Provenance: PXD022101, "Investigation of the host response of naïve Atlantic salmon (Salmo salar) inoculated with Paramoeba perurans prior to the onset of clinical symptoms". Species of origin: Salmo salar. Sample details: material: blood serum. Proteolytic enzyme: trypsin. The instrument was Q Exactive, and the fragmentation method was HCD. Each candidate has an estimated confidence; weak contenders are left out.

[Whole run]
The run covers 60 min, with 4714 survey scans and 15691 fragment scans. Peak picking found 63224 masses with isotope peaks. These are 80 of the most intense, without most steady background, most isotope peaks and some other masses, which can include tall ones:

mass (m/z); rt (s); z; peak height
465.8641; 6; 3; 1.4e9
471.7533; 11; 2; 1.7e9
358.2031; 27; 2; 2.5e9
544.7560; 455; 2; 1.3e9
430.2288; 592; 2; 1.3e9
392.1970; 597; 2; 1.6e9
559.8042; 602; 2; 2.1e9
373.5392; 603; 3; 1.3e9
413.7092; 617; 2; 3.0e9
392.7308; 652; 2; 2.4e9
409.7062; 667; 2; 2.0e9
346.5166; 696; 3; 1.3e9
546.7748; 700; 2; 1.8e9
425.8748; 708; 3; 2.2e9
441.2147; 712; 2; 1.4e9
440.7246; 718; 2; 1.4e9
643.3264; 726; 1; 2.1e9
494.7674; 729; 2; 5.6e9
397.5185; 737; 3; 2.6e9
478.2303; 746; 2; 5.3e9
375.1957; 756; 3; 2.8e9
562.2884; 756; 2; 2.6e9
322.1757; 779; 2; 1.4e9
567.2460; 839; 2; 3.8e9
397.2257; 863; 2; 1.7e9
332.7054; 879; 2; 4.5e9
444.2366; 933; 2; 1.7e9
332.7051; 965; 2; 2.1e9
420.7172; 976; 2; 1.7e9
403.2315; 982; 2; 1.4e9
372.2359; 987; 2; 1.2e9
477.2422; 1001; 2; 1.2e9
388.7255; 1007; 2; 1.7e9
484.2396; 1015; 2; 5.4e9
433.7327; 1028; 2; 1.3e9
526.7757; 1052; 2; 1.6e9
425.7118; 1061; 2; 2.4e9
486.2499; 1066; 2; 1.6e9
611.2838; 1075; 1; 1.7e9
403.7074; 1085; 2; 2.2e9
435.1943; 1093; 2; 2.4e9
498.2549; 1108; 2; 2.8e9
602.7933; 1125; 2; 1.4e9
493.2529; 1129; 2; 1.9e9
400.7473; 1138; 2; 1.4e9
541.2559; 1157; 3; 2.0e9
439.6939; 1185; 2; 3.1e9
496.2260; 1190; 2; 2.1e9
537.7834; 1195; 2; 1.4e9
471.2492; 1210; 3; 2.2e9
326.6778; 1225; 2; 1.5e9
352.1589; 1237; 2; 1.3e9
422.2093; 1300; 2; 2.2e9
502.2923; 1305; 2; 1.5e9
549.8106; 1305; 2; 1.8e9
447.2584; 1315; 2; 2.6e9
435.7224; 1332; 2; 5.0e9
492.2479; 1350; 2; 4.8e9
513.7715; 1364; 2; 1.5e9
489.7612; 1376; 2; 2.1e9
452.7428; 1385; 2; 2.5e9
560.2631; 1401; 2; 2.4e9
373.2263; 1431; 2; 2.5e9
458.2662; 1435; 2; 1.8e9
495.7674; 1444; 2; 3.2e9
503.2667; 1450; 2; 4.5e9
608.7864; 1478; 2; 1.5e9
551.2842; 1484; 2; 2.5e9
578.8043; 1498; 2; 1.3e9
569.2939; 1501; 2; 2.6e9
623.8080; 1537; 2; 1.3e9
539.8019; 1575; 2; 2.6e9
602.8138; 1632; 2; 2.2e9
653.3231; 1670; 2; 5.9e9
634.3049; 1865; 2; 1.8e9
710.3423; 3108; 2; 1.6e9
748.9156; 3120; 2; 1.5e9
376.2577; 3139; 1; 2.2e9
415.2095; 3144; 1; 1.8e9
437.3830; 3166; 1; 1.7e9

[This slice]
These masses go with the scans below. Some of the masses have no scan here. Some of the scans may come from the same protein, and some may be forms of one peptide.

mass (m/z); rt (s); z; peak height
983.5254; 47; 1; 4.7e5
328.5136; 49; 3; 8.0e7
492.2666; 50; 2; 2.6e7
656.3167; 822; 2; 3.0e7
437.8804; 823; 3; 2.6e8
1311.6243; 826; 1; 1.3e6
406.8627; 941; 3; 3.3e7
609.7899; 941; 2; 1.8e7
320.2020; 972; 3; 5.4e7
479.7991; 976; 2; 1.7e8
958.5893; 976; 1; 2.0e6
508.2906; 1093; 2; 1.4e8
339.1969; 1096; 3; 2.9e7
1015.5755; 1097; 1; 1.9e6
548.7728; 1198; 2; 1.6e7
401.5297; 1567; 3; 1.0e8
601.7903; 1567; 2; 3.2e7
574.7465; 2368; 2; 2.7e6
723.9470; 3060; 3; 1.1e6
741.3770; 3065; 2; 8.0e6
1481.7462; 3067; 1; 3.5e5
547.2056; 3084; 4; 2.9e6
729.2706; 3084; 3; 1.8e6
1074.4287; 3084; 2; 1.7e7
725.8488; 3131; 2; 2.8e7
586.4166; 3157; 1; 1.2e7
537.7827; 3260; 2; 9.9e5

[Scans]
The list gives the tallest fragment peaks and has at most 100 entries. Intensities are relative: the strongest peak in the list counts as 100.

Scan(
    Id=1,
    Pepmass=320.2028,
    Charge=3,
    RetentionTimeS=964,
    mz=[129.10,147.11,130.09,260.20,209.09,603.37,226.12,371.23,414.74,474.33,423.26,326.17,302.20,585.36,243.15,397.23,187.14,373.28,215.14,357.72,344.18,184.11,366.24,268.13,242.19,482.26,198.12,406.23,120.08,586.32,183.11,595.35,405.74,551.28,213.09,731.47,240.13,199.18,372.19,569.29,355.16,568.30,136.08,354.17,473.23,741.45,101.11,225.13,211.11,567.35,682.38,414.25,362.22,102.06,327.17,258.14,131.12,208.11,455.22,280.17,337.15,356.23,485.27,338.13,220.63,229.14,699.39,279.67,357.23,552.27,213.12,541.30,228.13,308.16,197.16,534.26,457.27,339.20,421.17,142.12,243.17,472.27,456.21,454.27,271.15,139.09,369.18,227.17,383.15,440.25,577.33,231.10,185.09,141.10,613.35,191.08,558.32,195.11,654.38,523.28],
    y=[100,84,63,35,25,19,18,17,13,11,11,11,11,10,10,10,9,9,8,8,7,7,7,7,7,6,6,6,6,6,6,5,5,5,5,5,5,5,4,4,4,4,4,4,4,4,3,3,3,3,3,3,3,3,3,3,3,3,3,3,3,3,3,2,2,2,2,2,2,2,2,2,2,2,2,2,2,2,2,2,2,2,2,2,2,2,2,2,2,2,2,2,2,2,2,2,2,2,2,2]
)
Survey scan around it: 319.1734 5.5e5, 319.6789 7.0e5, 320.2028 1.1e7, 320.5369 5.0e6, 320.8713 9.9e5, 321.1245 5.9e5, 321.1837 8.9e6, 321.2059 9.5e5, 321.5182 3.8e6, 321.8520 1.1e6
First choice: LNKETLLK [confident]
Source protein: Complement C3 (LOC106595495, A0A1S3QRL5)
Explained peaks:
101.11	immonium K
102.06	immonium E
129.10	y1-H2O
130.09	y1-NH3
147.11	y1
187.14	y3²⁺
199.18	internal LL-CO
211.11	b2-NH3
213.09	internal ET-H2O
215.14	internal TL
227.17	internal LL
228.13	b2
231.10	internal ET
240.13	internal KE-H2O
242.19	y2-H2O
243.15	internal NK
243.17	y2-NH3
258.14	internal KE
260.20	y2
326.17	internal ETL-H2O
339.20	b3-NH3
344.18	internal ETL
354.17	internal NKE-H2O
356.23	b3
357.23	y6-H2O²⁺
357.72	y6-NH3²⁺
366.24	y6²⁺
372.19	internal NKE
373.28	y3
414.25	y7-H2O²⁺
414.74	y7-NH3²⁺
423.26	y7²⁺
472.27	internal KETL
473.23	internal NKET
474.33	y4
485.27	b4
558.32	a5
568.30	b5-H2O
569.29	b5-NH3
585.36	y5-H2O
586.32	b5
603.37	y5
682.38	b6-NH3
731.47	y6

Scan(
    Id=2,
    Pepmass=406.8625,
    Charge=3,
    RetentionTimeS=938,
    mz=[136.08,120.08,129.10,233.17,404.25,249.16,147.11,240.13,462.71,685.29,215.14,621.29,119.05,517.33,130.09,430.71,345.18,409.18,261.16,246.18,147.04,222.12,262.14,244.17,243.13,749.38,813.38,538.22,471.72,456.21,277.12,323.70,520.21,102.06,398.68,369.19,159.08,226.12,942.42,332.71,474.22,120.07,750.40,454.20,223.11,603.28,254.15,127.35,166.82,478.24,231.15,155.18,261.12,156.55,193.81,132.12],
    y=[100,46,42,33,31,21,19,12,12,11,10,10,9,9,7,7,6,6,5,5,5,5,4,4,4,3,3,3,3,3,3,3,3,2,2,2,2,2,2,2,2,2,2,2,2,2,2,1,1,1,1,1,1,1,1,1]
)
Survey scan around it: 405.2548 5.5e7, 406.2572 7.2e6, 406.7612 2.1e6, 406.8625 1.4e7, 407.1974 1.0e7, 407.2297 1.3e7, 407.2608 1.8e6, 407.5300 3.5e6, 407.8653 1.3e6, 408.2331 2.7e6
First choice: YIEKFEM(+15.99)DK [confident]
Source protein: Complement C3 (LOC106595495, A0A1S3QRL5)
Explained peaks:
102.06	immonium E
120.08	immonium F
129.10	y1-H2O
130.09	y1-NH3
136.08	immonium Y
147.11	y1
215.14	internal IE-CO
243.13	internal IE
249.16	a2
262.14	y2
277.12	internal FE
345.18	y3-CH4SO
398.68	y6-NH3²⁺
409.18	y3
462.71	y7-H2O²⁺
471.72	y7²⁺
474.22	y4-CH4SO
520.21	y4-H2O
538.22	y4
621.29	y5-CH4SO
685.29	y5
749.38	y6-CH4SO
813.38	y6
942.42	y7

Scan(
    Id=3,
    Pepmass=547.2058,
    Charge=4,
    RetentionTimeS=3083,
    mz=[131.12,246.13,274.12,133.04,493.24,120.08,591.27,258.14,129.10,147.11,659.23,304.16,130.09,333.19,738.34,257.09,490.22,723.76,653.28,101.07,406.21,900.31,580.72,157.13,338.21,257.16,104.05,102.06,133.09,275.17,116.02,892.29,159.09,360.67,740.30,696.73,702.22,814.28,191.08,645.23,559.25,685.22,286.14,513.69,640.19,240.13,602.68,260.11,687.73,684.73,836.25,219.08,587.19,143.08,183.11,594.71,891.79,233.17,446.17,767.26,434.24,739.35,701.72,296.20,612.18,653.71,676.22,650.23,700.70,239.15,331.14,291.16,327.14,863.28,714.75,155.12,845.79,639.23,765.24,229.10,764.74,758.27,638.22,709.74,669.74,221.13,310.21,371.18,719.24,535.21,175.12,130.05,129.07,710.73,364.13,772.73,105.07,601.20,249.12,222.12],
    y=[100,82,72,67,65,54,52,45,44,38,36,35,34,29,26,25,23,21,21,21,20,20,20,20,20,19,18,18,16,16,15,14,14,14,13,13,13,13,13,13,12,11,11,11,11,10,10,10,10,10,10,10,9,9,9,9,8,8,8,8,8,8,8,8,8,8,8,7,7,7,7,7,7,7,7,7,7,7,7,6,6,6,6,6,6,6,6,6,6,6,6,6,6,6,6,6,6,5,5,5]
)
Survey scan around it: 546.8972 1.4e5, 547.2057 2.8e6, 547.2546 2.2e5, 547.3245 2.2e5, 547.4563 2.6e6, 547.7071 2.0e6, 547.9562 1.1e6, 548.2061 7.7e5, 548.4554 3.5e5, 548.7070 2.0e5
First choice: LC(+57.02)LGDVC(+57.02)TC(+57.02)AEESC(+57.02)SMQK + a calcium ion in place of two protons (+37.947 Da) (site open) [fairly confident]
Source protein: Complement C3 (LOC106595495, A0A1S3QRL5)
Explained peaks:
101.07	immonium Q
102.06	immonium E
104.05	immonium M
129.10	y1-H2O
130.09	y1-NH3
133.04	immonium C(cam)
147.11	y1
246.13	a2
257.16	y2-H2O
258.14	y2-NH3
274.12	b2
275.17	y2
286.14	internal LGD
327.14	y5²⁺
331.14	internal C(+57.02)LG
406.21	y3
446.17	internal C(+57.02)LGD
493.24	y4
559.25	b5
676.22	y11-NH3²⁺
684.73	y11²⁺
740.30	y6
764.74	y12²⁺
814.28	y13²⁺
863.28	y14-NH3²⁺
891.79	y15-NH3²⁺
892.29	y15-NH3²⁺ isotope
900.31	y15²⁺

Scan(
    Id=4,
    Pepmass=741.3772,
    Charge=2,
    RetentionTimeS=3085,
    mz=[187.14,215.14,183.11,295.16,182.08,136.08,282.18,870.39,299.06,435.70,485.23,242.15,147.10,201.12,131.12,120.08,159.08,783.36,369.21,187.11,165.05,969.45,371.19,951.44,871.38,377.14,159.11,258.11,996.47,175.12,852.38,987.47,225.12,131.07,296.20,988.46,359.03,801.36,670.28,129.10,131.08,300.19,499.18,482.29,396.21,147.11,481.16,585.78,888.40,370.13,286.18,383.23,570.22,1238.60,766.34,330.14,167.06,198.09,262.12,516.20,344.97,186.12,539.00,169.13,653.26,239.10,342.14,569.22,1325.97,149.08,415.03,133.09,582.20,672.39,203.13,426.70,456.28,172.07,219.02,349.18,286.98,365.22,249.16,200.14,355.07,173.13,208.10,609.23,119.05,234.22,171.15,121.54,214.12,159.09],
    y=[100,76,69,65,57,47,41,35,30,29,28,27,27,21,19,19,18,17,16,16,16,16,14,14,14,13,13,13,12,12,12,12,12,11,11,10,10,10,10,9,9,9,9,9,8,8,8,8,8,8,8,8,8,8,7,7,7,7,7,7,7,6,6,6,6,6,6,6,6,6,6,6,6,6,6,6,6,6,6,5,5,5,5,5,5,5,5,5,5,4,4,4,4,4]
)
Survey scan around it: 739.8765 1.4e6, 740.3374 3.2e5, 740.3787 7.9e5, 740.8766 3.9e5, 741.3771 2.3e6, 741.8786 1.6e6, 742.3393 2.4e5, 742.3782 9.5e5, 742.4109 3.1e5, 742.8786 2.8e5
First choice: ASGNGEATLSVVTLY [confident]
Source protein: Complement C3 (LOC106595495, A0A1S3QRL5)
Explained peaks:
131.08	a2
136.08	immonium Y
159.08	b2
182.08	y1
198.09	b3-H2O
258.11	internal GEA
282.18	internal LSV-H2O
286.18	internal ATL
295.16	y2
300.19	internal LSV
330.14	b4
370.13	b5-NH3
396.21	y3
499.18	b6-NH3
516.20	b6
569.22	b7-H2O
570.22	b7-NH3
670.28	b8-H2O
783.36	b9-H2O
801.36	b9
870.39	b10-H2O
871.38	b10-NH3
888.40	b10
969.45	b11-H2O
987.47	b11

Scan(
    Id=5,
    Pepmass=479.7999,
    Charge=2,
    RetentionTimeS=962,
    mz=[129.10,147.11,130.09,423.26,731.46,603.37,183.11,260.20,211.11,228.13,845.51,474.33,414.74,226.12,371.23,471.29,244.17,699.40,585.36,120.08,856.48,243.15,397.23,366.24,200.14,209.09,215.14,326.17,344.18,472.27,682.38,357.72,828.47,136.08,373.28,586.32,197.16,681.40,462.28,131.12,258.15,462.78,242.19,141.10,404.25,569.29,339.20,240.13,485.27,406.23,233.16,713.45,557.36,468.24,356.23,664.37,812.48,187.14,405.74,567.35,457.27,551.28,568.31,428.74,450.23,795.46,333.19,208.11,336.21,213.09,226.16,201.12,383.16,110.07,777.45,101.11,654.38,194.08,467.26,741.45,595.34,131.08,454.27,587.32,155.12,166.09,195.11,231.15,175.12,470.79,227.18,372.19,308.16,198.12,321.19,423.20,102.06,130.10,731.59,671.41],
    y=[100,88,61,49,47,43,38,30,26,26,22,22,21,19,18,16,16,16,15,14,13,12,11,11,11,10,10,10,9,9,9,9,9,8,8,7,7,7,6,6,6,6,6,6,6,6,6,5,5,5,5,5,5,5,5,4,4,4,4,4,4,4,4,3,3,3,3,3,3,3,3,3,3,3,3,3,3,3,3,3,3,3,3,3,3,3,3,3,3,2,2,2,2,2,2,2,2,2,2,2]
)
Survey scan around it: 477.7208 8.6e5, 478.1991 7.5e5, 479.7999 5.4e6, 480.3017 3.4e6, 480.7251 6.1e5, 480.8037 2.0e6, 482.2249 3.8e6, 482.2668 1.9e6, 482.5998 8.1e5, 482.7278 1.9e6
The same neutral mass as scan 1, in a different charge state and at about the same time. Recurring here: scan 1's y1, y2, y3, y4, y5, y6, y6²⁺ and y7²⁺.
First choice: LNKETLLK [confident]
Source protein: Complement C3 (LOC106595495, A0A1S3QRL5)
Explained peaks:
101.11	immonium K
102.06	immonium E
129.10	y1-H2O
130.09	y1-NH3
147.11	y1
187.14	internal TL-CO
200.14	a2
211.11	b2-NH3
215.14	internal TL
227.18	internal LL
228.13	b2
240.13	internal KE-H2O
242.19	y2-H2O
243.15	internal NK
258.15	internal KE
260.20	y2
326.17	internal ETL-H2O
339.20	b3-NH3
344.18	internal ETL
356.23	b3
357.72	y6-NH3²⁺
366.24	y6²⁺
372.19	internal NKE
373.28	y3
414.74	y7-NH3²⁺
423.26	y7²⁺
457.27	internal ETLL
467.26	b4-H2O
468.24	b4-NH3
470.79	precursor-H2O²⁺
471.29	precursor-NH3²⁺
472.27	internal KETL
474.33	y4
485.27	b4
568.31	b5-H2O
569.29	b5-NH3
585.36	y5-H2O
586.32	b5
603.37	y5
671.41	a6
681.40	b6-H2O
682.38	b6-NH3
699.40	b6
713.45	y6-H2O
731.46	y6
795.46	b7-NH3
812.48	b7
828.47	y7-NH3
845.51	y7

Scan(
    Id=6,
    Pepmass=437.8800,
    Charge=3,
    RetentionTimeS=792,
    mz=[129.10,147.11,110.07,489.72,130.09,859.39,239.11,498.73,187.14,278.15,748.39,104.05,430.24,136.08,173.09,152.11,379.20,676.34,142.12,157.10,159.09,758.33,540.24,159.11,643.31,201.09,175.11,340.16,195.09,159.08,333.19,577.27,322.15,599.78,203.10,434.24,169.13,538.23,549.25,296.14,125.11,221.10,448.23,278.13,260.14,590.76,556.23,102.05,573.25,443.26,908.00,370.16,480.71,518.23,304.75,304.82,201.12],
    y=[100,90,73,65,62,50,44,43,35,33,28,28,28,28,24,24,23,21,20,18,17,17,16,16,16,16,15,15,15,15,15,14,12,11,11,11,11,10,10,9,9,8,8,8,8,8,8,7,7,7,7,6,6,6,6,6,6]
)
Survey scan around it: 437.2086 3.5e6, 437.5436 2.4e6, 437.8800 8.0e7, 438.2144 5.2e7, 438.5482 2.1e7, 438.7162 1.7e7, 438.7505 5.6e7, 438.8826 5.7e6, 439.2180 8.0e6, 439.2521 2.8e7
First choice: LTTHTDTYTMK [confident]
Source protein: Complement C3 (LOC106595495, A0A1S3QRL5)
Explained peaks:
104.05	immonium M
110.07	immonium H
129.10	y1-H2O
130.09	y1-NH3
136.08	immonium Y
147.11	y1
175.11	internal TT-CO
187.14	a2
203.10	internal TT
221.10	internal TH-H2O
239.11	internal TH
260.14	y2-H2O
278.15	y2
322.15	internal TTH-H2O
340.16	internal TTH
379.20	y3
489.72	y8-H2O²⁺
498.73	y8²⁺
540.24	y9-H2O²⁺
549.25	y9²⁺
599.78	y10²⁺
643.31	y5
758.33	y6
859.39	y7

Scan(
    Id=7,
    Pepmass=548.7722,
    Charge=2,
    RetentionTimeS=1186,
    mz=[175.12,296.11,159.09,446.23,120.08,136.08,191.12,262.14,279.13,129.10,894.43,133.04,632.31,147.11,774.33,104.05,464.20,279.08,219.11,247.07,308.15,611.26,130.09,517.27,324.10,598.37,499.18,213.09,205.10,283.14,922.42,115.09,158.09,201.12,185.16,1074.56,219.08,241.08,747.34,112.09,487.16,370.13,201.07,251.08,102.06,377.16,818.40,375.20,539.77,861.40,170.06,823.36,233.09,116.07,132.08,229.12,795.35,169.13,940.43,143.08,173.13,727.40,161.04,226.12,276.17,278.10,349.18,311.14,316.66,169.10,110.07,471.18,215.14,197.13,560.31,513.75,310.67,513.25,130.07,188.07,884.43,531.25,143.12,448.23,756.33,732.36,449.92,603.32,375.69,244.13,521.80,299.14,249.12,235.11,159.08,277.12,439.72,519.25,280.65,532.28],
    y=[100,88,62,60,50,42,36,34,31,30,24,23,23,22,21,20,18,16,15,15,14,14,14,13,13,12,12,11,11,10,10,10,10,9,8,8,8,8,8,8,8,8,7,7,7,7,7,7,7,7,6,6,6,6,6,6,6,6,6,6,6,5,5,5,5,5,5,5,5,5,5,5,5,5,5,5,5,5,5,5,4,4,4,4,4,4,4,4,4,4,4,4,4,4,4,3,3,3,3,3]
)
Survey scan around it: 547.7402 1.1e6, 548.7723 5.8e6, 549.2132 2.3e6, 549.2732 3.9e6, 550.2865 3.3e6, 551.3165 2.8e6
First choice: AFEEAGPVVR plus a sodium ion in place of a proton (+21.982 Da), site not determined [fairly confident]
Source protein: Complement C3 (LOC106595495, A0A1S3QRL5)
Explained peaks:
102.06	immonium E
112.09	immonium R-NH3
120.08	immonium F
158.09	y1-NH3
175.12	y1
191.12	a2
219.11	b2
226.12	internal AGP
370.13	b3
439.72	y8²⁺
471.18	a4
499.18	b4
513.25	y9²⁺
513.75	y9²⁺ isotope
539.77	precursor-H2O²⁺
598.37	y6
727.40	y7
823.36	b8
861.40	y8-NH3
894.43	a9
922.42	b9

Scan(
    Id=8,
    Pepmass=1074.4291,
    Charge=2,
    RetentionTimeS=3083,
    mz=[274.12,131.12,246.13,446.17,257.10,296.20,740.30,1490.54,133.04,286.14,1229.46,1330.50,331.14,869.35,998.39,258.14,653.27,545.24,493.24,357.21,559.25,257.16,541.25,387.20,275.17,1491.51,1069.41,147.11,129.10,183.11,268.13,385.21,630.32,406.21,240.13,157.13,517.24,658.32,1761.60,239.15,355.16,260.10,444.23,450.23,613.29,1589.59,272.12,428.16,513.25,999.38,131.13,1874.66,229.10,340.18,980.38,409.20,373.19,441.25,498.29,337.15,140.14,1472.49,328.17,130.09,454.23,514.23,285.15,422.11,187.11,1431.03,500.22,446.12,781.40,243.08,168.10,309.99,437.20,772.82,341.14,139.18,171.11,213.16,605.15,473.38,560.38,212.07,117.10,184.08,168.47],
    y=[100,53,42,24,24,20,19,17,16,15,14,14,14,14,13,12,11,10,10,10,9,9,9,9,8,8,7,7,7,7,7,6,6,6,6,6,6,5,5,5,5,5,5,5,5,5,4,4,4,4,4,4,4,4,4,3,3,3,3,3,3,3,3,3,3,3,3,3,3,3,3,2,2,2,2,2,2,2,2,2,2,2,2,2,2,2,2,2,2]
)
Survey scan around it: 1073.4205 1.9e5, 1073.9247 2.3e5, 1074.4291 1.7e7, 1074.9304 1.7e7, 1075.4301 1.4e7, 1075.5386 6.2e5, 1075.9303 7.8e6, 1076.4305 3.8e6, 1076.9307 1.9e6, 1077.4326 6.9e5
Relative to scan 3, the neutral mass is about 37.95 Da lighter. Recurring here: scan 3's b2, b5, y1, y2, y3, y4 and y6.
First choice: LC(+57.02)LGDVC(+57.02)TC(+57.02)AEESC(+57.02)SMQK [confident]
Source protein: Complement C3 (LOC106595495, A0A1S3QRL5)
Explained peaks:
129.10	y1-H2O
130.09	y1-NH3
133.04	immonium C(cam)
147.11	y1
171.11	internal LG
246.13	a2
257.16	y2-H2O
258.14	y2-NH3
260.10	internal VC(+57.02)
272.12	internal GDV
274.12	b2
275.17	y2
286.14	internal LGD
331.14	internal C(+57.02)LG
385.21	internal LGDV
387.20	b3
406.21	y3
422.11	internal C(+57.02)TC(+57.02)
444.23	b4
446.17	internal C(+57.02)LGD
493.24	y4
541.25	b5-H2O
559.25	b5
630.32	a6
653.27	y5
658.32	b6
740.30	y6
869.35	y7
980.38	y8-H2O
998.39	y8
1069.41	y9
1229.46	y10
1330.50	y11
1490.54	y12
1589.59	y13

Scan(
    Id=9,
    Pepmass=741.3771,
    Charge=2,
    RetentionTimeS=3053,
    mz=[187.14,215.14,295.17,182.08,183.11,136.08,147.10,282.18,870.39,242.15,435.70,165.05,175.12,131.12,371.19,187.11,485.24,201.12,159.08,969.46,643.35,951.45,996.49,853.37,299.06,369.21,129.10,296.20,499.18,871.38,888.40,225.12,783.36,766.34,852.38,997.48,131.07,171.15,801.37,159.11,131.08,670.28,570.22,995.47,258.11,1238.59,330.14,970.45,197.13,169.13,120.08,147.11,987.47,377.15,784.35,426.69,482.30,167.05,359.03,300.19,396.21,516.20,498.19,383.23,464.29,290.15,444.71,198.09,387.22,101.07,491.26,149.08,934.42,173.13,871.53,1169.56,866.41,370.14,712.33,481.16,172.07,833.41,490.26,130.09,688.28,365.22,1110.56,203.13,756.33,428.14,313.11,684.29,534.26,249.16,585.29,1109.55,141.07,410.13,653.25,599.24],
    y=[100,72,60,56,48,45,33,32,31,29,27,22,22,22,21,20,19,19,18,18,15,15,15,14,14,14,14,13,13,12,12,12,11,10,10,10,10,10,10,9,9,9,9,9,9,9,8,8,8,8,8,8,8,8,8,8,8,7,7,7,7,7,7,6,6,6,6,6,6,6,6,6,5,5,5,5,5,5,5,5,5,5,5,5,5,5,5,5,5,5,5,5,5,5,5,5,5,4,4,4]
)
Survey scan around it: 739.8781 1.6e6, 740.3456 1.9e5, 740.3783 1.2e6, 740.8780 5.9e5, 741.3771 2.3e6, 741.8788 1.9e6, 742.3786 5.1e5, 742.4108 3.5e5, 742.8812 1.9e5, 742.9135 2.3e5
Same precursor as scan 4. The peaks in common include that scan's b4, b6, b9, b10, b11, y1, y2 and y3.
First choice: ASGNGEATLSVVTLY [confident]
Source protein: Complement C3 (LOC106595495, A0A1S3QRL5)
Explained peaks:
131.08	a2
136.08	immonium Y
141.07	b2-H2O
159.08	b2
182.08	y1
198.09	b3-H2O
258.11	internal GEA
282.18	internal LSV-H2O
295.17	y2
300.19	internal LSV
313.11	b4-NH3
330.14	b4
370.14	b5-NH3
387.22	internal SVVT
396.21	y3
498.19	b6-H2O
499.18	b6-NH3
516.20	b6
570.22	b7-NH3
670.28	b8-H2O
688.28	b8
783.36	b9-H2O
784.35	b9-NH3
801.37	b9
870.39	b10-H2O
871.38	b10-NH3
888.40	b10
969.46	b11-H2O
970.45	b11-NH3
987.47	b11

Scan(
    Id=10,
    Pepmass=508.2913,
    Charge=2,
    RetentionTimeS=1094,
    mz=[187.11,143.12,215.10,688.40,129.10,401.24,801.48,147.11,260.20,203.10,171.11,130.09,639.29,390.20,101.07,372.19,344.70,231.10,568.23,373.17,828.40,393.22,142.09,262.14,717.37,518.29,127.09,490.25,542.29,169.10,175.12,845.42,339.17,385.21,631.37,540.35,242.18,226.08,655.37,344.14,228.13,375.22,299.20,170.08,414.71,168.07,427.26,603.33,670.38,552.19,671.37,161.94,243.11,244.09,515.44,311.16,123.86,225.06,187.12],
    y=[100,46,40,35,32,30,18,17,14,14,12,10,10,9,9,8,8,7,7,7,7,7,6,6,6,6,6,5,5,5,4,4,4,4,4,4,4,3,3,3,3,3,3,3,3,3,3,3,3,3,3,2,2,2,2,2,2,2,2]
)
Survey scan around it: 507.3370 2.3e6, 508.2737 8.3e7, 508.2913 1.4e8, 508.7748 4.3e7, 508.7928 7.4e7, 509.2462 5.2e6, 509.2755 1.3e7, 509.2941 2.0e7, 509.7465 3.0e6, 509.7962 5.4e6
First choice: DVLGLKQDK [confident]
Source protein: Complement C3 (LOC106595495, A0A1S3QRL5)
Explained peaks:
101.07	immonium Q
129.10	y1-H2O
130.09	y1-NH3
143.12	internal LG-CO
147.11	y1
171.11	internal LG
187.11	a2
215.10	b2
242.18	internal LK
244.09	internal QD
262.14	y2
344.70	y6²⁺
372.19	y3-H2O
373.17	y3-NH3
385.21	b4
390.20	y3
401.24	y7²⁺
518.29	y4
631.37	y5
670.38	y6-H2O
671.37	y6-NH3
688.40	y6
801.48	y7

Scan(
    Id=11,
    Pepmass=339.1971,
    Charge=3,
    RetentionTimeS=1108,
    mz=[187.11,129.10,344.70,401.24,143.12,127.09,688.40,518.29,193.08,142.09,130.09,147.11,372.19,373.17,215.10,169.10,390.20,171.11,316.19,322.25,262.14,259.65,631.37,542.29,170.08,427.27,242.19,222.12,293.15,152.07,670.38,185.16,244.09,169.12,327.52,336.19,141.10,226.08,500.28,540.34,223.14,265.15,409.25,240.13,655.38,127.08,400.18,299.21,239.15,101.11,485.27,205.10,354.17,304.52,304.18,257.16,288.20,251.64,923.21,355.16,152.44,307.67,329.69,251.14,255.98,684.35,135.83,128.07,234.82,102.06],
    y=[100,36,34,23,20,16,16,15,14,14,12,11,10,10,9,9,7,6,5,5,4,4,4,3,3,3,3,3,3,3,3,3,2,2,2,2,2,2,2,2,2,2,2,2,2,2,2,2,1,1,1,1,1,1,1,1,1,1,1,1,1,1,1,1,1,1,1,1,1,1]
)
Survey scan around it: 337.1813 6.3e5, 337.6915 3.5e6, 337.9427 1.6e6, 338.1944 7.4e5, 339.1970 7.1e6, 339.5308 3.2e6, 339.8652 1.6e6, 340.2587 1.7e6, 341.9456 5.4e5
The same neutral mass as scan 10, in a different charge state and at about the same time. The peaks in common include scan 10's y1, y2, y3, y4, y5, y6, y6²⁺ and y7²⁺.
First choice: DVLGLKQDK [confident]
Source protein: Complement C3 (LOC106595495, A0A1S3QRL5)
Explained peaks:
101.11	immonium K
129.10	y1-H2O
130.09	y1-NH3
143.12	internal LG-CO
147.11	y1
171.11	internal LG
187.11	a2
215.10	b2
242.19	internal LK
244.09	internal QD
251.14	y4-NH3²⁺
257.16	internal KQ
259.65	y4²⁺
262.14	y2
299.21	internal GLK
316.19	y5²⁺
336.19	y6-NH3²⁺
344.70	y6²⁺
372.19	y3-H2O
373.17	y3-NH3
390.20	y3
401.24	y7²⁺
427.27	internal GLKQ
500.28	y4-H2O
518.29	y4
631.37	y5
670.38	y6-H2O
688.40	y6

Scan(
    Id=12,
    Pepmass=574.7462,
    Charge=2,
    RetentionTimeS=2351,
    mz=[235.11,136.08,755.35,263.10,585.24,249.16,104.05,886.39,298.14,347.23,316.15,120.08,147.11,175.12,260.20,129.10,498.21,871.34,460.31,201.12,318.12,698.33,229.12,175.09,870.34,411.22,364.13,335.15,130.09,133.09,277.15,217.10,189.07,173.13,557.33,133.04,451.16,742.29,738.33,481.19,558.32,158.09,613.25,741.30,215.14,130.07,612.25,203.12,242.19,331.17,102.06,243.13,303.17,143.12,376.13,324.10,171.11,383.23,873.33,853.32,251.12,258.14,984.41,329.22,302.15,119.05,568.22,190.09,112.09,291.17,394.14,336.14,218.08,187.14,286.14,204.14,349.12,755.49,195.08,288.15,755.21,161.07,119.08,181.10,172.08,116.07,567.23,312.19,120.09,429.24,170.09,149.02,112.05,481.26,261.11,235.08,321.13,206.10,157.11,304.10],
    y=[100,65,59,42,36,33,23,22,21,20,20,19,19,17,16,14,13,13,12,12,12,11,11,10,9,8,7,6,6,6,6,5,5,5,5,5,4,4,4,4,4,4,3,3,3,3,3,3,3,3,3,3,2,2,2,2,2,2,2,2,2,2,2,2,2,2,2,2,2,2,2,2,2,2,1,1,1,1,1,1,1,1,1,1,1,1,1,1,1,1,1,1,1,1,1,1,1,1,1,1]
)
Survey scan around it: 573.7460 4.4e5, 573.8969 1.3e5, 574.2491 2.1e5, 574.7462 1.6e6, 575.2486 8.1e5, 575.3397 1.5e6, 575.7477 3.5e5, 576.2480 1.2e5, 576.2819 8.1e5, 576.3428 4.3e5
First choice: DFMGLSYC(+57.02)R [confident]
Source protein: Complement C3 (LOC106595495, A0A1S3QRL5)
Explained peaks:
104.05	immonium M
112.09	immonium R-NH3
120.08	immonium F
133.04	immonium C(cam)
136.08	immonium Y
143.12	internal GL-CO
157.11	y1-H2O
158.09	y1-NH3
161.07	internal MG-CO
171.11	internal GL
173.13	internal LS-CO
175.12	y1
189.07	internal MG
201.12	internal LS
235.11	a2
258.14	internal GLS
263.10	b2
302.15	internal MGL
318.12	y2-NH3
324.10	internal YC(+57.02)
335.15	y2
336.14	internal FMG
376.13	b3-H2O
394.14	b3
451.16	b4
481.19	y3-NH3
498.21	y3
567.23	y4-H2O
568.22	y4-NH3
585.24	y4
698.33	y5
738.33	y6-NH3
755.35	y6
886.39	y7

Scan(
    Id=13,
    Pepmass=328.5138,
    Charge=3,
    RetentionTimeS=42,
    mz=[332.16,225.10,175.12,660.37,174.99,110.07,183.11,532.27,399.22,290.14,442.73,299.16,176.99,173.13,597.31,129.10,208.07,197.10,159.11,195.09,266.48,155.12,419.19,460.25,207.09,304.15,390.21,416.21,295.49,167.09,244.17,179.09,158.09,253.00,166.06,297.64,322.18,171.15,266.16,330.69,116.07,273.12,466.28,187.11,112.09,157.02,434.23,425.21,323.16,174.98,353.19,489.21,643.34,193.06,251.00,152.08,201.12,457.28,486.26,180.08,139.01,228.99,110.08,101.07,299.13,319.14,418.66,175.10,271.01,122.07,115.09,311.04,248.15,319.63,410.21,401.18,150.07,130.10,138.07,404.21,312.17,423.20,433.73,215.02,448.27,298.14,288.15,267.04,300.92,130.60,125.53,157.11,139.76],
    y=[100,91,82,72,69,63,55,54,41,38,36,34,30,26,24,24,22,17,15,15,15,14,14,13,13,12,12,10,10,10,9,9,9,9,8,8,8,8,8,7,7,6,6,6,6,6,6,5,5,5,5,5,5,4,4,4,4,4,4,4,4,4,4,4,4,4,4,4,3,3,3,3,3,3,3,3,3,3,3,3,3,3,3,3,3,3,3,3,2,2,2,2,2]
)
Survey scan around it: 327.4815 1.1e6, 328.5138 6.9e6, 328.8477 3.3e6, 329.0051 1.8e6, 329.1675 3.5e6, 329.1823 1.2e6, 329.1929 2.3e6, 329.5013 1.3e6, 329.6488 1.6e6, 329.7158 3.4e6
First choice: VSHKLEDR [confident]
Source protein: Complement C3 (LOC106595495, A0A1S3QRL5)
Explained peaks:
110.07	immonium H
112.09	immonium R-NH3
157.11	y1-H2O
158.09	y1-NH3
159.11	a2
175.12	y1
187.11	b2
266.48	y6³⁺
273.12	y2-NH3
290.14	y2
295.49	y7³⁺
322.18	y5-NH3²⁺
330.69	y5²⁺
353.19	internal SHK
390.21	y6-H2O²⁺
399.22	y6²⁺
401.18	y3-H2O
419.19	y3
433.73	y7-H2O²⁺
442.73	y7²⁺
466.28	internal SHKL
486.26	internal KLED
532.27	y4
643.34	y5-NH3
660.37	y5

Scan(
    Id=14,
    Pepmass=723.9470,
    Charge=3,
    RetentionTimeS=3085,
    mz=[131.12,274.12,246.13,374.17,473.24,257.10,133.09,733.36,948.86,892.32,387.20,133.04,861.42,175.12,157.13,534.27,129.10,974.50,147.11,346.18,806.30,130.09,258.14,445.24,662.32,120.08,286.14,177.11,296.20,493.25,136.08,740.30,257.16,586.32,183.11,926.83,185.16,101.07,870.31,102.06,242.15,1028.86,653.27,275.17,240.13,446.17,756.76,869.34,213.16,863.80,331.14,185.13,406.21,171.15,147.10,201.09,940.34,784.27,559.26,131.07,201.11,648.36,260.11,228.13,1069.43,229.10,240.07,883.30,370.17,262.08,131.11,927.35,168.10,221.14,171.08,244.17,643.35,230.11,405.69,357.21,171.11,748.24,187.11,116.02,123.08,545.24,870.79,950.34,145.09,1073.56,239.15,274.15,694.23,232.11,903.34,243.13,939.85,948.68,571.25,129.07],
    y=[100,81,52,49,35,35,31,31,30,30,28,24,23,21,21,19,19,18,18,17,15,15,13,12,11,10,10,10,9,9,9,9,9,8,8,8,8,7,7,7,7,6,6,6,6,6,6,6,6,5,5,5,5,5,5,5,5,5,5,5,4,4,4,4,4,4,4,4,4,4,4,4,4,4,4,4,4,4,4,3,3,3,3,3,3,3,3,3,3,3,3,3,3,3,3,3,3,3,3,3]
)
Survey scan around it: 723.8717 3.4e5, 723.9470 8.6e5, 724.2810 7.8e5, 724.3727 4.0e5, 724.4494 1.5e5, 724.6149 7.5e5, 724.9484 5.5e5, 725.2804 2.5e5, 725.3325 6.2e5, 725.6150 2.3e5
Compared with scan 8, the neutral mass is about 21.98 Da heavier. Shared peaks include scan 8's b2, b5, y1, y2, y3, y4, y5 and y6.
First choice: LC(+57.02)LGDVC(+57.02)TC(+57.02)AEESC(+57.02)SMQK, carrying a sodium ion in place of a proton (+21.982 Da) at an undetermined site [fairly confident]
Source protein: Complement C3 (LOC106595495, A0A1S3QRL5)
Explained peaks:
101.07	immonium Q
102.06	immonium E
129.10	y1-H2O
130.09	y1-NH3
133.04	immonium C(cam)
147.11	y1
246.13	a2
257.16	y2-H2O
258.14	y2-NH3
274.12	b2
275.17	y2
286.14	internal LGD
331.14	internal C(+57.02)LG
406.21	y3
446.17	y7²⁺
493.25	y4
559.26	b5
653.27	y5
740.30	y6
748.24	y12-NH3²⁺
756.76	y12²⁺
806.30	y13²⁺
863.80	y14²⁺
883.30	y15-H2O²⁺
892.32	y15²⁺
939.85	y16-H2O²⁺
940.34	y16-NH3²⁺
948.86	y16²⁺

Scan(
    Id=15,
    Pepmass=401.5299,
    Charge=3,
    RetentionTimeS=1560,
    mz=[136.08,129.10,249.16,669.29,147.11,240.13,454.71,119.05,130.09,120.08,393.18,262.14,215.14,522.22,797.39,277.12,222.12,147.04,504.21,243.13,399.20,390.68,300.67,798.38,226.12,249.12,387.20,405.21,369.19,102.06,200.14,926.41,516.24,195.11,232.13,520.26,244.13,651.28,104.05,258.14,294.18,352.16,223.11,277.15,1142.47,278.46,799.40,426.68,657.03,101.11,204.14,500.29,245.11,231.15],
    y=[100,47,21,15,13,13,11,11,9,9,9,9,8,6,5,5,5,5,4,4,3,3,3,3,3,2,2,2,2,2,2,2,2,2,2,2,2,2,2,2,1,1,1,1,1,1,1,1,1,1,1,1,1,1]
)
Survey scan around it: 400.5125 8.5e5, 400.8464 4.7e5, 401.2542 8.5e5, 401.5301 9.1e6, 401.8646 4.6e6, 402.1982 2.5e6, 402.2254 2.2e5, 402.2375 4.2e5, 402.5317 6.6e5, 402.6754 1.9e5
Against scan 2, this peptide measures about 16.00 Da lighter. Shared peaks include scan 2's y1 and y2. Moved by the same mass: that scan's y3 to 393.18, y4 to 522.22, y5 to 669.29, y6 to 797.39.
First choice: YIEKFEMDK [confident]
Source protein: Complement C3 (LOC106595495, A0A1S3QRL5)
Explained peaks:
101.11	immonium K
102.06	immonium E
104.05	immonium M
120.08	immonium F
129.10	y1-H2O
130.09	y1-NH3
136.08	immonium Y
147.11	y1
215.14	internal IE-CO
240.13	internal EK-H2O
243.13	internal IE
244.13	y2-H2O
245.11	y2-NH3
249.12	internal FE-CO
249.16	a2
258.14	internal EK
262.14	y2
277.12	internal FE
277.15	b2
387.20	internal EKF-H2O
390.68	y6-NH3²⁺
393.18	y3
399.20	y6²⁺
405.21	internal EKF
454.71	y7-H2O²⁺
504.21	y4-H2O
520.26	y8²⁺
522.22	y4
651.28	y5-H2O
669.29	y5
797.39	y6

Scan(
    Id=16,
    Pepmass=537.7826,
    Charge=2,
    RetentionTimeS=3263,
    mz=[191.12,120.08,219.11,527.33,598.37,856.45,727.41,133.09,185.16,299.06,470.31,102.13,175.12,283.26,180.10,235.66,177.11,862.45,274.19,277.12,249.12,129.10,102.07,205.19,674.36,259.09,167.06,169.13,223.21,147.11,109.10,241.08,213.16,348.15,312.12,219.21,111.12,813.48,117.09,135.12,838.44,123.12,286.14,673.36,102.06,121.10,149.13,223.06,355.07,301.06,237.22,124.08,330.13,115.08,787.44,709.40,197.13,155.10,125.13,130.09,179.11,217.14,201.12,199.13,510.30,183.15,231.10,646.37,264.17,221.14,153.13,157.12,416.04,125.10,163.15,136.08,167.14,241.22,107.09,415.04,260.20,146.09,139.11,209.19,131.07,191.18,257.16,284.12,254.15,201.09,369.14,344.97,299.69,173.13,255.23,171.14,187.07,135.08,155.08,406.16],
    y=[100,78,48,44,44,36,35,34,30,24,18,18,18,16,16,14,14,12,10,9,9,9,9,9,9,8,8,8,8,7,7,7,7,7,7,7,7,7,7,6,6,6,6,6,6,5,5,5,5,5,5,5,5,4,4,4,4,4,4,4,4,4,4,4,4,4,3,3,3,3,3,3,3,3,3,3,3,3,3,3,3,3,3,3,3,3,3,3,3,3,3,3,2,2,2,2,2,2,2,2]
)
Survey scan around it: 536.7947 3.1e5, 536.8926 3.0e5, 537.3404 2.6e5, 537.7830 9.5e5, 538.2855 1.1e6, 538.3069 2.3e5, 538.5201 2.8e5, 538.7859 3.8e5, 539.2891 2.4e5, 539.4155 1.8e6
Against scan 7, this peptide measures about 21.98 Da lighter. Recurring here: scan 7's b2, y1, y6 and y7. Shifted by that mass: that scan's b3 to 348.15.
First choice: AFEEAGPVVR [confident]
Source protein: Complement C3 (LOC106595495, A0A1S3QRL5)
Explained peaks:
102.06	immonium E
120.08	immonium F
155.08	internal GP
169.13	internal PV-CO
175.12	y1
191.12	a2
197.13	internal PV
201.09	internal EA
219.11	b2
231.10	internal EE-CO
241.08	internal EE-H2O
249.12	internal FE-CO
254.15	internal GPV
257.16	y2-NH3
259.09	internal EE
264.17	y5²⁺
274.19	y2
277.12	internal FE
299.69	y6²⁺
312.12	internal EEA-H2O
330.13	internal EEA
348.15	b3
406.16	internal FEE
470.31	y4
510.30	y5-NH3
527.33	y5
598.37	y6
709.40	y7-H2O
727.41	y7
838.44	y8-H2O
856.45	y8

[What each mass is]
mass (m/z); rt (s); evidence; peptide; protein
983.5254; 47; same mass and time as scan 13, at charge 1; VSHKLEDR; Complement C3 (A0A1S3QRL5)
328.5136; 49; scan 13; VSHKLEDR; Complement C3 (A0A1S3QRL5)
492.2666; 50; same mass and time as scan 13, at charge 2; VSHKLEDR; Complement C3 (A0A1S3QRL5)
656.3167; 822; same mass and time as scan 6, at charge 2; LTTHTDTYTMK; Complement C3 (A0A1S3QRL5)
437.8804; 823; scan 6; LTTHTDTYTMK; Complement C3 (A0A1S3QRL5)
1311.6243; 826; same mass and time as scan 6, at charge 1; LTTHTDTYTMK; Complement C3 (A0A1S3QRL5)
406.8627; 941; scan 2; YIEKFEM(+15.99)DK; Complement C3 (A0A1S3QRL5)
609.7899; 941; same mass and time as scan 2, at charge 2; YIEKFEM(+15.99)DK; Complement C3 (A0A1S3QRL5)
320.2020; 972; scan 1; LNKETLLK; Complement C3 (A0A1S3QRL5)
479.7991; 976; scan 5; LNKETLLK; Complement C3 (A0A1S3QRL5)
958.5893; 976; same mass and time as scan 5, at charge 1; LNKETLLK; Complement C3 (A0A1S3QRL5)
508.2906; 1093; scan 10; DVLGLKQDK; Complement C3 (A0A1S3QRL5)
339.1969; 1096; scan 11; DVLGLKQDK; Complement C3 (A0A1S3QRL5)
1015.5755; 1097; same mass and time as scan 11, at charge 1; DVLGLKQDK; Complement C3 (A0A1S3QRL5)
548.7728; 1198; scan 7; AFEEAGPVVR + a sodium ion in place of a proton (+21.982 Da) (site open); Complement C3 (A0A1S3QRL5)
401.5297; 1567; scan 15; YIEKFEMDK; Complement C3 (A0A1S3QRL5)
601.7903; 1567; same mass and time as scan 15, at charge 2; YIEKFEMDK; Complement C3 (A0A1S3QRL5)
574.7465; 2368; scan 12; DFMGLSYC(+57.02)R; Complement C3 (A0A1S3QRL5)
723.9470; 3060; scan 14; LC(+57.02)LGDVC(+57.02)TC(+57.02)AEESC(+57.02)SMQK and a sodium ion in place of a proton (+21.982 Da), position not fixed by the fragments; Complement C3 (A0A1S3QRL5)
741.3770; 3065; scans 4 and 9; ASGNGEATLSVVTLY; Complement C3 (A0A1S3QRL5)
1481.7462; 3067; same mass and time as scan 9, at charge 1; ASGNGEATLSVVTLY; Complement C3 (A0A1S3QRL5)
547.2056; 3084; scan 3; LC(+57.02)LGDVC(+57.02)TC(+57.02)AEESC(+57.02)SMQK, carrying a calcium ion in place of two protons (+37.947 Da) at an undetermined site; Complement C3 (A0A1S3QRL5)
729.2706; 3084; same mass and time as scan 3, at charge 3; LC(+57.02)LGDVC(+57.02)TC(+57.02)AEESC(+57.02)SMQK with a calcium ion in place of two protons (+37.947 Da) (unlocalised); Complement C3 (A0A1S3QRL5)
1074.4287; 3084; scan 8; LC(+57.02)LGDVC(+57.02)TC(+57.02)AEESC(+57.02)SMQK; Complement C3 (A0A1S3QRL5)
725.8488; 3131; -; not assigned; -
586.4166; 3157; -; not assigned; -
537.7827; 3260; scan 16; AFEEAGPVVR; Complement C3 (A0A1S3QRL5)

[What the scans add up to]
- Scans 1, 2, 3, 4, 5, 6, 7, 8, 9, 10, 11, 12, 13, 14, 15 and 16: 9 peptides of Complement C3 (LOC106595495, A0A1S3QRL5). These scans cover residues 1203-1210, 1244-1253, 1334-1348, 1428-1436, 1451-1458, 1504-1521, 1551-1561 and 1580-1597 of its 1664 residues.